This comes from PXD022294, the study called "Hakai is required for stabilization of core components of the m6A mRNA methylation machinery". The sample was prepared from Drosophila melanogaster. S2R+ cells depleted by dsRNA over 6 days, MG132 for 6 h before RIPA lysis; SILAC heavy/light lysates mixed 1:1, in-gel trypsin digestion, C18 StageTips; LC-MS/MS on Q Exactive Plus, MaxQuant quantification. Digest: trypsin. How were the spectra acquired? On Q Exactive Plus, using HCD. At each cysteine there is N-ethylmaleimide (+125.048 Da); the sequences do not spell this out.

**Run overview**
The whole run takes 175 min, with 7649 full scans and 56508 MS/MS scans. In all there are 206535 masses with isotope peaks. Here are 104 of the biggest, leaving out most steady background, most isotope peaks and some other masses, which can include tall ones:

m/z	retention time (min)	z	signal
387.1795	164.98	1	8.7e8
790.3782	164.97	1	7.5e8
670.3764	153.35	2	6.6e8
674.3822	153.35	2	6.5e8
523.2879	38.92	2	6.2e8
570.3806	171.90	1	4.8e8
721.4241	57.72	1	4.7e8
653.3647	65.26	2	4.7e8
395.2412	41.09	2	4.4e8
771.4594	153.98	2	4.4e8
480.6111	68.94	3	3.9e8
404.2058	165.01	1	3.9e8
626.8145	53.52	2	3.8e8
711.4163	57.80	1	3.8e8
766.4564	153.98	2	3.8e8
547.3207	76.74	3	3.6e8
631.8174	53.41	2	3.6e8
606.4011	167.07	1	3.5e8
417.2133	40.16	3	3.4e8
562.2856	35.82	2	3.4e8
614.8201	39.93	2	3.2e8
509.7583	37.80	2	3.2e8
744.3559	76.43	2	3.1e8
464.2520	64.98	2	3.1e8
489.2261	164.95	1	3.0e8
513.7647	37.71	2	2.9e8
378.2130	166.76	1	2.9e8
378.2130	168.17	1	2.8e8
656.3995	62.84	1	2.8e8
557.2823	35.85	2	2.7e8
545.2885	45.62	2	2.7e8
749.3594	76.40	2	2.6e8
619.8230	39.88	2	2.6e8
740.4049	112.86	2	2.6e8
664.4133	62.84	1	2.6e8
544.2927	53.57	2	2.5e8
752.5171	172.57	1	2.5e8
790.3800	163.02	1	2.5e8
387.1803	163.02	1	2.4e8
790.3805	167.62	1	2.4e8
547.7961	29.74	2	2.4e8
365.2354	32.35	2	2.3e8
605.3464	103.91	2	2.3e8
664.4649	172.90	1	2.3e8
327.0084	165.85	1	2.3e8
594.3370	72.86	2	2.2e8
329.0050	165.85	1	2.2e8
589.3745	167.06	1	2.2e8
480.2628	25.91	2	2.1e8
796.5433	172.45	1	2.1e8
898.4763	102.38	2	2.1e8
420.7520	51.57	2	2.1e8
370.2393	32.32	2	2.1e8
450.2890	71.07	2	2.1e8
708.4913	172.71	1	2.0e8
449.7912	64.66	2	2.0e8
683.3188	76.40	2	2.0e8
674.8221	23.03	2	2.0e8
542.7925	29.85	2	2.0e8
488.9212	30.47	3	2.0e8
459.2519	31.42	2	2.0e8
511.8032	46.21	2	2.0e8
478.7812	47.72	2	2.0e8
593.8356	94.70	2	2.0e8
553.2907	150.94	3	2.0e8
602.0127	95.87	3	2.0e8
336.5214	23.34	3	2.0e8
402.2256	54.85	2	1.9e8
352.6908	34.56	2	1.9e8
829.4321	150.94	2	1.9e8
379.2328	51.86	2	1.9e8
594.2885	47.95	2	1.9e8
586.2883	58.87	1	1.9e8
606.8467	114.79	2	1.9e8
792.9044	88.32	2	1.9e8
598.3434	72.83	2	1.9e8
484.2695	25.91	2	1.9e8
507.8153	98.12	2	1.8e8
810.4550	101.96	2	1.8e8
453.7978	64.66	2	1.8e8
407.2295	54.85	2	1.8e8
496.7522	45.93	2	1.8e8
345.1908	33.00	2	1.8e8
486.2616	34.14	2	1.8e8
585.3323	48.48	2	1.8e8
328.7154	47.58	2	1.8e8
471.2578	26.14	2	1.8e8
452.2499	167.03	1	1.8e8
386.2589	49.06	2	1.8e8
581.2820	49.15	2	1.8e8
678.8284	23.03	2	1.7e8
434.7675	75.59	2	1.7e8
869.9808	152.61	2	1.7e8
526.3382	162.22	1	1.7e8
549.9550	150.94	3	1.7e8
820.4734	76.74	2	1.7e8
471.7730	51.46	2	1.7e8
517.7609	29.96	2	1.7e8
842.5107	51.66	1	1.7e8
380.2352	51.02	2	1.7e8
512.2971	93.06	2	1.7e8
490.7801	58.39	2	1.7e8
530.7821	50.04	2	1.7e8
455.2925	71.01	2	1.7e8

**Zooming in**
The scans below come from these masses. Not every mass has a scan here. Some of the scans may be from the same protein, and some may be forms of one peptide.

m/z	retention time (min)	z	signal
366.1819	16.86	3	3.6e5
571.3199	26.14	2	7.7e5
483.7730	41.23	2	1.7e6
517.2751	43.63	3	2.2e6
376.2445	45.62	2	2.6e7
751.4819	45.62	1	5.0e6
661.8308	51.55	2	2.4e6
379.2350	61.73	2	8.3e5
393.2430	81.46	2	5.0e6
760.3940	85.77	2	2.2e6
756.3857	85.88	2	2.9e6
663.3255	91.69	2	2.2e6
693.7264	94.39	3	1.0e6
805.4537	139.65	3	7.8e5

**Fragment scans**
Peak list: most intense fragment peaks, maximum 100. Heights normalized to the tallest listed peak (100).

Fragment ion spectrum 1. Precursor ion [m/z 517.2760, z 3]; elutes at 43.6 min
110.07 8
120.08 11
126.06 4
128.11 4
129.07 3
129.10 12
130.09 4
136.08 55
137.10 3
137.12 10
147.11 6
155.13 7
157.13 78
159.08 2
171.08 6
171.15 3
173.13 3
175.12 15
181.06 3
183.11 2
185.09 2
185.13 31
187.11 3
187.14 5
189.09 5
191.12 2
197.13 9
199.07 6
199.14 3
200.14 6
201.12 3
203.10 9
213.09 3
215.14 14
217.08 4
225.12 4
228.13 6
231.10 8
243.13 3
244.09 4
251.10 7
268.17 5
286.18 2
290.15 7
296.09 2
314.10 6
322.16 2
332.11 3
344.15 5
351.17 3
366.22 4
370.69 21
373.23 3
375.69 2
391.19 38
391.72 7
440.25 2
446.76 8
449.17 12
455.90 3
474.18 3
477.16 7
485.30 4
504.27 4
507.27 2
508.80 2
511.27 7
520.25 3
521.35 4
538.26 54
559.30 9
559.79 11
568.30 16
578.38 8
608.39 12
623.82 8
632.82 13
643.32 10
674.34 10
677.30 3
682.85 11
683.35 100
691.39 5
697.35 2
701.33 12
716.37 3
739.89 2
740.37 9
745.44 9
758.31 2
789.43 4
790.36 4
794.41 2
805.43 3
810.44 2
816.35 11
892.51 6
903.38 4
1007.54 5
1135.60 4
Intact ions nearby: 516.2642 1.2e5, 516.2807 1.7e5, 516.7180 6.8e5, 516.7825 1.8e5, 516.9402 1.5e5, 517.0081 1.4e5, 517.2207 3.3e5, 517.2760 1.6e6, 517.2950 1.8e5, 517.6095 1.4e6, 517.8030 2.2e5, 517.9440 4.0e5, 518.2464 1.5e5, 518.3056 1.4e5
Candidate: AITEQDFHSSLK[Label:13C(6)15N(2)]R[Label:13C(6)15N(4)]
Confidence in the match: confident
Source protein: Spastin (spas, Q8I0P1)
Peak identities:
ion	m/z
Imm-H	110.07
Imm-F	120.08
a2	157.13
internal-SL-CO	173.13
internal-SL-H2O	183.11
b2	185.13
internal-IT-CO	187.14
internal-IT-H2O	197.13
internal-SL	201.12
internal-TE-CO	203.10
internal-TE-H2O	213.09
internal-IT	215.14
internal-TE	231.10
internal-QD	244.09
b3-H2O	268.17
b3	286.18
y6^2+	373.23
y7^2+	446.76
y11^3+	455.90
internal-TEQD	474.18
y8^2+	504.27
p-H2O^3+	511.27
y4	521.35
y9-H2O^2+	559.30
y9-NH3^2+	559.79
y9^2+	568.30
y5	608.39
y10-H2O^2+	623.82
y10^2+	632.82
b12-H2O^2+	674.34
b12^2+	683.35
y12^2+	739.89
y6	745.44
y7	892.51
y8	1007.54
y9	1135.60

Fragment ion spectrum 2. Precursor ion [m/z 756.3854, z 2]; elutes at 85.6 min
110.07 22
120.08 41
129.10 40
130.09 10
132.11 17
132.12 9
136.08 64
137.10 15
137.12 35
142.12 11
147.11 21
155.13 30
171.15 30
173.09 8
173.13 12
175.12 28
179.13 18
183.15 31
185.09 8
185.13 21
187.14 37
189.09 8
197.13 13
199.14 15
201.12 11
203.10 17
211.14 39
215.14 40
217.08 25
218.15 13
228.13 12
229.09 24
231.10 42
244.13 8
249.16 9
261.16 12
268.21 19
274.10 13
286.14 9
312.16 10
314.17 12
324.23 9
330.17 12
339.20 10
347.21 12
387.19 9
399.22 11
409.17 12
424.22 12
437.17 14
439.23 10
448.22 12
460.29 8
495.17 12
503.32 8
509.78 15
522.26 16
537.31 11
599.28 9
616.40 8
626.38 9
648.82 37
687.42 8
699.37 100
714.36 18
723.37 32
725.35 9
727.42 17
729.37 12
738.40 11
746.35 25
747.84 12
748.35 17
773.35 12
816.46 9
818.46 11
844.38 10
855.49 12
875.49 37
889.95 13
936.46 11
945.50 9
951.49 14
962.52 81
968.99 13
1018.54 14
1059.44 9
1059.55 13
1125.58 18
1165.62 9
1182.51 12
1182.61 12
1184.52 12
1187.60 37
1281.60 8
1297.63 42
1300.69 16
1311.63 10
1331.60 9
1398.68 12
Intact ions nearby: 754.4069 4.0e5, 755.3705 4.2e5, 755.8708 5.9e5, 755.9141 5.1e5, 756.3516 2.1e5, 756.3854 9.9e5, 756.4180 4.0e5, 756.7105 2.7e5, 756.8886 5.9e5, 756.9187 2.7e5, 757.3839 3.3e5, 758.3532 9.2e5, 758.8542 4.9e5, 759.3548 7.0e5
Candidate: ITDGYSGSDLTALAK
Confidence in the match: confident
Source protein: Spastin (spas, Q8I0P1)
Peak identities:
ion	m/z
y1-H2O	129.10
y1-NH3	130.09
Imm-Y	136.08
y1	147.11
a2	187.14
b2-H2O	197.13
y2-NH3	201.12
b2	215.14
y2	218.15
internal-TDG	274.10
b3-H2O	312.16
b3	330.17
b4	387.19
internal-TDGY	437.17
y5	503.32
y6	616.40
y8	818.46
y9	875.49
y10	962.52
y11	1125.58
y12	1182.61
y13	1297.63
y14	1398.68

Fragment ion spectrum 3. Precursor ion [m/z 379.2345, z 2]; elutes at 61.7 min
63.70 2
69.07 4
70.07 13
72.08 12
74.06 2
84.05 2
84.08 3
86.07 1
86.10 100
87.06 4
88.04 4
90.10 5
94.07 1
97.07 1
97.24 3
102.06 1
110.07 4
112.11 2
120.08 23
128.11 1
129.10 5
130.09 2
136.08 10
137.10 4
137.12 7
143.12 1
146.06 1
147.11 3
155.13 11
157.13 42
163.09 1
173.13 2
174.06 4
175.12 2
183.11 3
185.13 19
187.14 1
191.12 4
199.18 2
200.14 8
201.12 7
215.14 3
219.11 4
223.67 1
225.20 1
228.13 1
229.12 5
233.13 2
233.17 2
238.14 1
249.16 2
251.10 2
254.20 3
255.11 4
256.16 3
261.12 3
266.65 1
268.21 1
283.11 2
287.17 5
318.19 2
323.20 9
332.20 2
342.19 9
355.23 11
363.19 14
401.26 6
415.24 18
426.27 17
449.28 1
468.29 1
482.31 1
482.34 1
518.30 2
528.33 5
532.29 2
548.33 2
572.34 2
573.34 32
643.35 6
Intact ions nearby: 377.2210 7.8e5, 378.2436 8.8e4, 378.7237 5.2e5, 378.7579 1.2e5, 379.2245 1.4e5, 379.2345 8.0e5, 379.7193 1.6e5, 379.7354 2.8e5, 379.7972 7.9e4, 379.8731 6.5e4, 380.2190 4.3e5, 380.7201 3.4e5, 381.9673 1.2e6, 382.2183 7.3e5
Candidate: ALFAVAR[Label:13C(6)15N(4)]
Confidence in the match: fairly confident
Source protein: Spastin (spas, Q8I0P1)
Peak identities:
ion	m/z
Imm-V	72.08
Imm-L/I	86.10
Imm-F	120.08
a2	157.13
b2	185.13
internal-FA-CO	191.12
internal-FA	219.11
y2	256.16
y5^2+	287.17
b3	332.20
y3	355.23
y4	426.27
b6	573.34

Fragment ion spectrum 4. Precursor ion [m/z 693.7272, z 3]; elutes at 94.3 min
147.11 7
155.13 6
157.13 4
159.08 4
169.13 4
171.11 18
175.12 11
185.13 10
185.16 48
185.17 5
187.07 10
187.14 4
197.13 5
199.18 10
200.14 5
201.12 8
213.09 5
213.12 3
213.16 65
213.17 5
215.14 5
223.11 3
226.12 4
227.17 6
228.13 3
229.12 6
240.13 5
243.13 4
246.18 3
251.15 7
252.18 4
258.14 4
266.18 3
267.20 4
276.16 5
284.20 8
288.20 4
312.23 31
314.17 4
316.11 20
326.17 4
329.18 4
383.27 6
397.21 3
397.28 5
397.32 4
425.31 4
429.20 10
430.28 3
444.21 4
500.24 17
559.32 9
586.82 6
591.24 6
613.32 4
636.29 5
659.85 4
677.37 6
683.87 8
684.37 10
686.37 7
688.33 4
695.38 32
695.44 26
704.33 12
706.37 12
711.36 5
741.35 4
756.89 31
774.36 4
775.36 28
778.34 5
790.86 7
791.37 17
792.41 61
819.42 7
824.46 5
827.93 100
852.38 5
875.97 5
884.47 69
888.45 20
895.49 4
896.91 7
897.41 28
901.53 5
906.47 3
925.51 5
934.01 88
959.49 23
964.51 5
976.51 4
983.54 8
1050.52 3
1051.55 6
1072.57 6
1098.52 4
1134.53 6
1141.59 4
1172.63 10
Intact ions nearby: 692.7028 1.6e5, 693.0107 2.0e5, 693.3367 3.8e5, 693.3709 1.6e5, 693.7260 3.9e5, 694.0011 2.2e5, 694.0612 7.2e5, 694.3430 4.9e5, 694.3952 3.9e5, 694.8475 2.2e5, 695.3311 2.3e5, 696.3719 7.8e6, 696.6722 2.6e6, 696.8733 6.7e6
Candidate: IVVLAATNRPQELDEAALR
Confidence in the match: confident
Source protein: Spastin (spas, Q8I0P1)
Peak identities:
ion	m/z
y1	175.12
a2	185.16
internal-LD-CO	201.12
b2	213.16
internal-EL-CO	215.14
internal-PQ	226.12
internal-LD	229.12
internal-EL	243.13
internal-VLA	284.20
y2	288.20
b3	312.23
internal-DEA	316.11
internal-VVLA	383.27
a4	397.32
b4	425.31
internal-LDEA	429.20
y4	430.28
y5	559.32
y12^2+	706.37
y13^2+	756.89
y14^2+	792.41
y15-NH3^2+	819.42
y15^2+	827.93
y16-NH3^2+	875.97
y16^2+	884.47
y17^2+	934.01
y18^2+	983.54
y10	1141.59

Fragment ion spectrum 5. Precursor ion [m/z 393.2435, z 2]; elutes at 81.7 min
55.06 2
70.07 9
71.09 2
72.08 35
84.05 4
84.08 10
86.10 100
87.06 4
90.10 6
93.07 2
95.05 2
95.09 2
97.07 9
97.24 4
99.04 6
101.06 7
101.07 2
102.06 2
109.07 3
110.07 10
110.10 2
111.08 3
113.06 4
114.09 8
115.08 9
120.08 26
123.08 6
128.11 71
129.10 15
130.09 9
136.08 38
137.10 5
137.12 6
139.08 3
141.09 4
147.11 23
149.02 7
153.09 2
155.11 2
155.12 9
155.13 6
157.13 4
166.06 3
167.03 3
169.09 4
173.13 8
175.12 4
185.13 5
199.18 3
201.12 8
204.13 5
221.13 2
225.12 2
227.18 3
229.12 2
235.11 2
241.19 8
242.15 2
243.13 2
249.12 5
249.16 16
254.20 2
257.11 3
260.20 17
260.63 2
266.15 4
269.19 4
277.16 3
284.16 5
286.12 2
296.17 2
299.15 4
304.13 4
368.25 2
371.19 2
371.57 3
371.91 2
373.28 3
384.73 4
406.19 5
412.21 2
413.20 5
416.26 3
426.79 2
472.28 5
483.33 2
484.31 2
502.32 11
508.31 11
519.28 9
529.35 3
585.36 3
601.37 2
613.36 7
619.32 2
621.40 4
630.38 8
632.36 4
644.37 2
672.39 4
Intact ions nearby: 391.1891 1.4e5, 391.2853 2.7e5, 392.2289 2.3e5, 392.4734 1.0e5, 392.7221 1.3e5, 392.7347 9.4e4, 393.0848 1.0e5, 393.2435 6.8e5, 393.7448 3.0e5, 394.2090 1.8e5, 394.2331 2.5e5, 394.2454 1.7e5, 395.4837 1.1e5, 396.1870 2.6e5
Candidate: no peptide assigned

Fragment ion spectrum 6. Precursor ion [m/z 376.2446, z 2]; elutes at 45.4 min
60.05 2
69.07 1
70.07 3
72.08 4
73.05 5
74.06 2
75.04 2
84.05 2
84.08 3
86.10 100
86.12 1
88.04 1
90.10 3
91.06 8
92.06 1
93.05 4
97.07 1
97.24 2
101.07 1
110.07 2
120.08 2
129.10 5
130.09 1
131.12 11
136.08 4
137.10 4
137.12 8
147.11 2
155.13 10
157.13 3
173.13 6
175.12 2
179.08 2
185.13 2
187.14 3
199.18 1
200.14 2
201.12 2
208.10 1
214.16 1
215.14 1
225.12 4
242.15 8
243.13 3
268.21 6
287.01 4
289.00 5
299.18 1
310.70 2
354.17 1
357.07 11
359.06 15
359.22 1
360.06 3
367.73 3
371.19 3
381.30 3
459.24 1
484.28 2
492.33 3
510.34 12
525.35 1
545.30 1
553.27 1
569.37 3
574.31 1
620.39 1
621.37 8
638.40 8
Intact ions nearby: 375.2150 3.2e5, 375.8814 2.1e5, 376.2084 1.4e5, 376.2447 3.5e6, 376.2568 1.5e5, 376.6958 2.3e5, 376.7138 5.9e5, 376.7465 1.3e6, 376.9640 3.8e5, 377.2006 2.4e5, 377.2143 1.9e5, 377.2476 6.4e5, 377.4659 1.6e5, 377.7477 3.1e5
Candidate: ALGELLK[Label:13C(6)15N(2)]
Confidence in the match: fairly confident
Other candidates: LAGELLK[Label:13C(6)15N(2)] (doubtful)
These differ by one swap of neighbours.
Source protein: LD34147p (Dmel\CG5080, Q7K3E2)
Peak identities (top candidate):
ion	m/z
Imm-E-H2O	84.05
Imm-L/I	86.10
y1-H2O	137.12
y1	155.13
a2	157.13
b2	185.13
a3	214.16
internal-EL-CO	215.14
internal-EL-H2O	225.12
b3	242.15
internal-EL	243.13
y2	268.21
p-NH3^2+	367.73
b4	371.19
y3	381.30
b5	484.28
y4-H2O	492.33
y4	510.34

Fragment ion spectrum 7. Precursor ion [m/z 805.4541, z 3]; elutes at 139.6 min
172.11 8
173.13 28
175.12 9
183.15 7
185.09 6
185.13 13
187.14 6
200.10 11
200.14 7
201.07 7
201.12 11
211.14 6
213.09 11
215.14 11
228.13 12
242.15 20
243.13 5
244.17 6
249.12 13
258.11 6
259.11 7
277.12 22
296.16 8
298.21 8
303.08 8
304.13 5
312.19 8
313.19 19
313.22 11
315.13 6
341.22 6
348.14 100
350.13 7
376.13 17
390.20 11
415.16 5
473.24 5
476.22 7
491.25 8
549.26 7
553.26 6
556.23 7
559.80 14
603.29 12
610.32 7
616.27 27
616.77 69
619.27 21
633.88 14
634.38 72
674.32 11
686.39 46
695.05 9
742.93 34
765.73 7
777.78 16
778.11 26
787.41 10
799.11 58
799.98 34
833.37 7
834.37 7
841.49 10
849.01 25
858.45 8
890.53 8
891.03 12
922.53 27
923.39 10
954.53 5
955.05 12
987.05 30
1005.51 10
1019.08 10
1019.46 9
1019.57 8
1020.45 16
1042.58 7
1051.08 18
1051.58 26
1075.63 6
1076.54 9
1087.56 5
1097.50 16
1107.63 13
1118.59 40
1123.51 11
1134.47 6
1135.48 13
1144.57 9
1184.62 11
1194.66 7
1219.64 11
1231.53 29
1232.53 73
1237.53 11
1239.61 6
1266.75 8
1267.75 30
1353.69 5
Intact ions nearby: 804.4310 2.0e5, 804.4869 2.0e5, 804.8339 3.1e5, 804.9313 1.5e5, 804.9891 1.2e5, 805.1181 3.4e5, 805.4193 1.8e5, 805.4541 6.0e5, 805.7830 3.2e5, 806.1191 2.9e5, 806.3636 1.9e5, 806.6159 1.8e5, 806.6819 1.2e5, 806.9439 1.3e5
Candidate: QALQEM[Oxidation]VILPSVRPELFTGLR via the M+1 peak
Confidence in the match: fairly confident
Source protein: Spastin (spas, Q8I0P1)
Peak identities:
ion	m/z
a2	172.11
y1	175.12
b2	200.10
b3-NH3	296.16
b3	313.19
internal-ELF	390.20
internal-ELFT	491.25
b5-NH3	553.26
y12^2+	686.39
y13^2+	742.93
p-H2O^3+	799.11
y15^2+	849.01
y16-CH4SO^2+	890.53
y16-CH4SO^2+ isotope	891.03
y16^2+	922.53
y17-CH4SO^2+	955.05
y17^2+	987.05
y18-CH4SO^2+	1019.08
y18^2+	1051.08
y18^2+ isotope	1051.58
y19-CH4SO^2+	1075.63
y19^2+	1107.63

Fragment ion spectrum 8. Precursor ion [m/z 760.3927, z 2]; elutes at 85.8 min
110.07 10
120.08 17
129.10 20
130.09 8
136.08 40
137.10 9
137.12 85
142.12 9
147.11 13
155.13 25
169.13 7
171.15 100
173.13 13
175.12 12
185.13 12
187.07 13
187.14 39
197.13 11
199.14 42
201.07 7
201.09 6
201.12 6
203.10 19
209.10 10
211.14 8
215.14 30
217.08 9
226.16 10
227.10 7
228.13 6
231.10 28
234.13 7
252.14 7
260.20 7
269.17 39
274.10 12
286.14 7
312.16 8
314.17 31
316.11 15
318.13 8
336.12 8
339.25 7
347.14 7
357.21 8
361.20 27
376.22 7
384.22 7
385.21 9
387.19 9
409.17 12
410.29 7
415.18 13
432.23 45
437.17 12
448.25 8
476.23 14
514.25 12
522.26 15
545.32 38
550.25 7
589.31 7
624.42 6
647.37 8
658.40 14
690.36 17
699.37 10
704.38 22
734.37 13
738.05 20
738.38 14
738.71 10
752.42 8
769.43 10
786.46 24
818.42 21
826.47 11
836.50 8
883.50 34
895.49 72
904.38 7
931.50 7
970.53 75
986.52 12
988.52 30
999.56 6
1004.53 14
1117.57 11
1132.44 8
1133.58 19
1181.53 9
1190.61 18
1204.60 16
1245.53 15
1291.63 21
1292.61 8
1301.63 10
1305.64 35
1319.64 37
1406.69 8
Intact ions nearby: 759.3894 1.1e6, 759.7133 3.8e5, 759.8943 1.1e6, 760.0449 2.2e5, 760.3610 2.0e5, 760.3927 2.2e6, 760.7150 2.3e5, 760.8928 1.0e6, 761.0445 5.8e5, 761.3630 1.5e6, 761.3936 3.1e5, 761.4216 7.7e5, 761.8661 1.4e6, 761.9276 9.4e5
Relative to scan 2, the neutral mass is about 8.01 Da heavier. Shared peaks include scan 2's b2 and b4. Moved by the same mass: that scan's y1 to 155.13, y2 to 226.16, y6 to 624.42, y8 to 826.47, y9 to 883.50.
Candidate: ITDGYSGSDLTALAK[Label:13C(6)15N(2)]
Confidence in the match: confident
Source protein: Spastin (spas, Q8I0P1)
Peak identities:
ion	m/z
Imm-Y	136.08
y1-H2O	137.12
y1	155.13
a2	187.14
b2-H2O	197.13
b2	215.14
y2	226.16
internal-TDG	274.10
b3-H2O	312.16
internal-DGY	336.12
y3	339.25
internal-TALA	357.21
b4	387.19
y4	410.29
internal-TDGY	437.17
a5	522.26
b5	550.25
y6	624.42
y8	826.47
y9	883.50
y10	970.53
b12	1181.53
y12	1190.61
y13	1305.64
y14	1406.69

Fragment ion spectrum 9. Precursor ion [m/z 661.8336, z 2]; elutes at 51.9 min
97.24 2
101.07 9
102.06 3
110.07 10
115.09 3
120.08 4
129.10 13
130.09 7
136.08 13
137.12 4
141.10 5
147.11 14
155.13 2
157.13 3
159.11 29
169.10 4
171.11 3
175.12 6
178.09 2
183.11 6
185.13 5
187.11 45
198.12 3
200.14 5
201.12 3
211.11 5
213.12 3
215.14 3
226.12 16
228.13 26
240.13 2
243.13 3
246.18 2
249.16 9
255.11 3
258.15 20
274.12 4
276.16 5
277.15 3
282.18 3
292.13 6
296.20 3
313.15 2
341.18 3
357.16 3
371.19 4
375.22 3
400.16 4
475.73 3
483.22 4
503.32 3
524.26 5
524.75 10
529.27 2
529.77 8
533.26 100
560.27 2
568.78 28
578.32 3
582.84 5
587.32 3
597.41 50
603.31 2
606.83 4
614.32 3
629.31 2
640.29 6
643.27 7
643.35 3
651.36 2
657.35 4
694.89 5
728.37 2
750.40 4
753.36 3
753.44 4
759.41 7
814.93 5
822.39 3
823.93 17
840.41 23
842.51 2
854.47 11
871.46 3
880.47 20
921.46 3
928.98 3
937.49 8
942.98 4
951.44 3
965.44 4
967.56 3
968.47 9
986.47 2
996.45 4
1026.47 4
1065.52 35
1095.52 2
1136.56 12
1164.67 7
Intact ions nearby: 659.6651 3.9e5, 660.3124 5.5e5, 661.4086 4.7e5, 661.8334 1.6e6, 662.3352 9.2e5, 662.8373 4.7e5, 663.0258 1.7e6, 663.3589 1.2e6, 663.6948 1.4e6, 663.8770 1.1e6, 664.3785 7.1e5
Candidate: SVAPQSLNSYEK
Confidence in the match: confident
Source protein: Spastin (spas, Q8I0P1)
Peak identities:
ion	m/z
Imm-Q	101.07
Imm-E	102.06
y1-H2O	129.10
y1-NH3	130.09
Imm-Y	136.08
y1	147.11
a2	159.11
b2-H2O	169.10
internal-VA	171.11
internal-SL-H2O	183.11
b2	187.11
internal-PQ-CO	198.12
internal-LN-CO	200.14
internal-SL	201.12
internal-PQ	226.12
internal-LN	228.13
b3-H2O	240.13
b3	258.15
y2	276.16
internal-PQS	313.15
y8-H2O^2+	475.73
y9-H2O^2+	524.26
y9-NH3^2+	524.75
y9^2+	533.26
y10-NH3^2+	560.27
y10^2+	568.78
y5	640.29
y7-H2O	822.39
y7	840.41
y8-NH3	951.44
y8	968.47
y9	1065.52
y10	1136.56

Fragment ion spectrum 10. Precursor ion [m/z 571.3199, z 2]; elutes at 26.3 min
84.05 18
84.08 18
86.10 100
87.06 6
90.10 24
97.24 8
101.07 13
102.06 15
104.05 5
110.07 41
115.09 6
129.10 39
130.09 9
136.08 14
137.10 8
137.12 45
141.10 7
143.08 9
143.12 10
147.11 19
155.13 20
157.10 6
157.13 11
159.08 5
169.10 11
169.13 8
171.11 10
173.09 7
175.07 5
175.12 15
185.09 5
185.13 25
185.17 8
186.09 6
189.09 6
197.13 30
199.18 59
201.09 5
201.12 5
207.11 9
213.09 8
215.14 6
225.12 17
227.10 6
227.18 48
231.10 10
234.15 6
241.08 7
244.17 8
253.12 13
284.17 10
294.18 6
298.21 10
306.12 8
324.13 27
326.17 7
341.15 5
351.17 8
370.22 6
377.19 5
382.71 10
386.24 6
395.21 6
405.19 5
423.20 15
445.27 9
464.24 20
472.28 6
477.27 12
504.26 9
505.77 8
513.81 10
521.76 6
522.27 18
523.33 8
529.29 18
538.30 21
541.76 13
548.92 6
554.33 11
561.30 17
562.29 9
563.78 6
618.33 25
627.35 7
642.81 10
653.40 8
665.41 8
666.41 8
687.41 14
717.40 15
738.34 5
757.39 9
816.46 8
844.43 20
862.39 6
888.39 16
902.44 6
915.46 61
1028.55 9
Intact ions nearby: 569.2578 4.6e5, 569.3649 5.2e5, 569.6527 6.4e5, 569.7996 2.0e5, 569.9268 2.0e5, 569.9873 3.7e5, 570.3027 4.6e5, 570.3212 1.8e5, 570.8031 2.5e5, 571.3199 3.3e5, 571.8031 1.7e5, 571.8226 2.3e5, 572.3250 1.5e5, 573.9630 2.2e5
Candidate: ILASNSSVNTK[Label:13C(6)15N(2)]
Confidence in the match: confident
Source protein: FI19420p1 (Dmel\CG1737, Q9VZ00)
Peak identities:
ion	m/z
Imm-L/I	86.10
Imm-N	87.06
y1-H2O	137.12
y1	155.13
a2	199.18
b2	227.18
b3	298.21
y3	370.22
y10-H2O^2+	505.77
y7	757.39
y8	844.43
y9	915.46
y10	1028.55

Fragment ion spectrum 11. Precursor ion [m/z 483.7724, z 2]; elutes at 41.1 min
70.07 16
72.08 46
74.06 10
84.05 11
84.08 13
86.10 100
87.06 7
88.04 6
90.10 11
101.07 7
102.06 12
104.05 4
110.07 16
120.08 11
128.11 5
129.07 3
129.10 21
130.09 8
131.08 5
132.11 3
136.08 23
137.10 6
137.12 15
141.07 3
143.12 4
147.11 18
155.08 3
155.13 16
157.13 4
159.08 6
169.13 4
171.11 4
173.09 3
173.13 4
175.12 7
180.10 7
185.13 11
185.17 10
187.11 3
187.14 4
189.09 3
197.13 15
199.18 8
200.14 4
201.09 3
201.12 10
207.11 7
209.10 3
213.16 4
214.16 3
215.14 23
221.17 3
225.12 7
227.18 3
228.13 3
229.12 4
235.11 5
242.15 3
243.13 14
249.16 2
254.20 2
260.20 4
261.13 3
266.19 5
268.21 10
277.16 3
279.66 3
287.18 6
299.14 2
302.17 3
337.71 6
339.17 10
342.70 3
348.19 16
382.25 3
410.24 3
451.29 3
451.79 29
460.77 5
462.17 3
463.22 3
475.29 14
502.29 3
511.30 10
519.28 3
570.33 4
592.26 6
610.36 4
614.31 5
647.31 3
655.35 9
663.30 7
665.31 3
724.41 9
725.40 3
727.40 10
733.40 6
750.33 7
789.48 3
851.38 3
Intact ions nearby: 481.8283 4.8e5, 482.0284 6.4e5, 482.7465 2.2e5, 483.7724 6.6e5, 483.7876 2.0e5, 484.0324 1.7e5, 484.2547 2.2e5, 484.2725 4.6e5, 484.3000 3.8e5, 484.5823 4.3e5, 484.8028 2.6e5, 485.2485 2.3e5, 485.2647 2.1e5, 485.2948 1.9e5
Candidate: ELNVEQVK[Label:13C(6)15N(2)]
Confidence in the match: fairly confident
Source protein: Spastin (spas, Q8I0P1)
Peak identities:
ion	m/z
Imm-V	72.08
Imm-E-H2O	84.05
Imm-L/I	86.10
Imm-N	87.06
Imm-Q	101.07
a1	102.06
y1-H2O	137.12
y1	155.13
a2	215.14
b2-H2O	225.12
b2	243.13
y2	254.20
b3-H2O	339.17
y3	382.25
y7-H2O^2+	410.24
y4	511.30
y5	610.36
y6	724.41

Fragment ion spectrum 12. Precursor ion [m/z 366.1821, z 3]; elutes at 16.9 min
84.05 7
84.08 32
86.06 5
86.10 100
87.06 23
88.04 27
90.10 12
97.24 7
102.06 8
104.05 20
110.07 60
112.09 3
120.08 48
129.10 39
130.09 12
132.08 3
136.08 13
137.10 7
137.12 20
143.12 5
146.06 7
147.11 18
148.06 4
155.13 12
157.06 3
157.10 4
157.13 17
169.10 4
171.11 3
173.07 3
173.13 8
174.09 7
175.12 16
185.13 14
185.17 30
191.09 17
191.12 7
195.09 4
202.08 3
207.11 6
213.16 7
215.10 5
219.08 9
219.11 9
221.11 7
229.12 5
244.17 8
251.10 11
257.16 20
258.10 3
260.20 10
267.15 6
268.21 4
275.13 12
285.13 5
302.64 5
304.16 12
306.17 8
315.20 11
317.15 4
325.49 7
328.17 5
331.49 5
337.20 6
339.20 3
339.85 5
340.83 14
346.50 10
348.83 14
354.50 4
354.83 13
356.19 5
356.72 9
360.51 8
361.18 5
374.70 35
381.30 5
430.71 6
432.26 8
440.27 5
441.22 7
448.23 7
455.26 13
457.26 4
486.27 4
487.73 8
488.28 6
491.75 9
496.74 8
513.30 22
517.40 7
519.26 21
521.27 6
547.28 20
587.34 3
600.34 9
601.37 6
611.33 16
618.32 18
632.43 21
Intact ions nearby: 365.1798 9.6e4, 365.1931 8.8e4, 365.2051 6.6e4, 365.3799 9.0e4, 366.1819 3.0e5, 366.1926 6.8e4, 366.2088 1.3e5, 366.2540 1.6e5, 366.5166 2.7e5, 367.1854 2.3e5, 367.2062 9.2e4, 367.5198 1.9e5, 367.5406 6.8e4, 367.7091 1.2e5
Candidate: NSFHGLHER
Confidence in the match: confident
Source protein: LD34147p (Dmel\CG5080, Q7K3E2)
Peak identities:
ion	m/z
Imm-E-H2O	84.05
Imm-L/I	86.10
a1	87.06
Imm-E	102.06
Imm-H	110.07
Imm-R-NH3	112.09
Imm-F	120.08
a2	174.09
y1	175.12
b2	202.08
y3^2+	221.11
y2	304.16
y5^2+	306.17
y8^3+	328.17
p-NH3^3+	360.51
y6^2+	374.70
y3	441.22
y7^2+	448.23
y8^2+	491.75
y5	611.33

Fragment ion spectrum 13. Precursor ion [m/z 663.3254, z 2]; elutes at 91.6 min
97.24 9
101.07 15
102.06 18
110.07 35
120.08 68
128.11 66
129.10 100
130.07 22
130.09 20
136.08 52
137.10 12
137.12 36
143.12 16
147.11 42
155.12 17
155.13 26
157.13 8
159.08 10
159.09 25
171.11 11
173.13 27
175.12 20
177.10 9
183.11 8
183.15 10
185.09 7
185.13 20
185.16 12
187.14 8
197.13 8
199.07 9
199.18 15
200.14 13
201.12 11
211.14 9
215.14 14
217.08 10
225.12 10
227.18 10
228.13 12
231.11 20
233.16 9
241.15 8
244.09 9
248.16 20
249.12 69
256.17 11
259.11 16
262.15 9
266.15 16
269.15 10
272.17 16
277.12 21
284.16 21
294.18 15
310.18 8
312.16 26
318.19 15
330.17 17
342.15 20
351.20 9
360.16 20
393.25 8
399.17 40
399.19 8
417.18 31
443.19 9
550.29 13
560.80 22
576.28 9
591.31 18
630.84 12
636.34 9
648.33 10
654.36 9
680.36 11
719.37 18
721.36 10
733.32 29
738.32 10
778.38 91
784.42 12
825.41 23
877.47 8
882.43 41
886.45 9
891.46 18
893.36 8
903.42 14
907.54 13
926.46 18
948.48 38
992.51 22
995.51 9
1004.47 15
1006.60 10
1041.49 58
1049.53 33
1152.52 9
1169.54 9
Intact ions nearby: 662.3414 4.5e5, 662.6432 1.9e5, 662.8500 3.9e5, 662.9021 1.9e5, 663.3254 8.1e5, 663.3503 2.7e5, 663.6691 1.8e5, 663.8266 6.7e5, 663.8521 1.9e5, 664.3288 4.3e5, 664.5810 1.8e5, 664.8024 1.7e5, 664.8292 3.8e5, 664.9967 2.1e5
Candidate: none found

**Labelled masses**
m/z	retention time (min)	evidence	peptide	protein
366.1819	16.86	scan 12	NSFHGLHER	LD34147p (Q7K3E2)
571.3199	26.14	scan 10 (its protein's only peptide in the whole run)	ILASNSSVNTK[Label:13C(6)15N(2)]	FI19420p1 (Q9VZ00) (rests on one peptide)
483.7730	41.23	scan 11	ELNVEQVK[Label:13C(6)15N(2)]	spas
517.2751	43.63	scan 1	AITEQDFHSSLK[Label:13C(6)15N(2)]R[Label:13C(6)15N(4)]	spas
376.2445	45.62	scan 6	ALGELLK[Label:13C(6)15N(2)]	LD34147p (Q7K3E2)
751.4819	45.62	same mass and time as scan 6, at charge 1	ALGELLK[Label:13C(6)15N(2)]	LD34147p (Q7K3E2)
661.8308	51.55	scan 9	SVAPQSLNSYEK	spas
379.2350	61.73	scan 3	ALFAVAR[Label:13C(6)15N(4)]	spas
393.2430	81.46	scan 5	not assigned	-
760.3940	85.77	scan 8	ITDGYSGSDLTALAK[Label:13C(6)15N(2)]	spas
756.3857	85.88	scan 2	ITDGYSGSDLTALAK	spas
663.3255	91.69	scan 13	not assigned	-
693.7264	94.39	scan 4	IVVLAATNRPQELDEAALR	spas
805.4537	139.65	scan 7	QALQEM[Oxidation]VILPSVRPELFTGLR via the M+1 peak	spas

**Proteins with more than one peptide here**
- Scans 1, 2, 3, 4, 7, 8, 9 and 11: 7 peptides of Spastin (spas, Q8I0P1). These scans cover residues 493-513, 566-572, 622-640, 682-696, 705-712, 721-733 and 737-748 of its 758 residues.
- Scans 6 and 12: 2 peptides of LD34147p (Dmel\CG5080, Q7K3E2). These scans cover residues 61-67 and 514-522 of its 554 residues.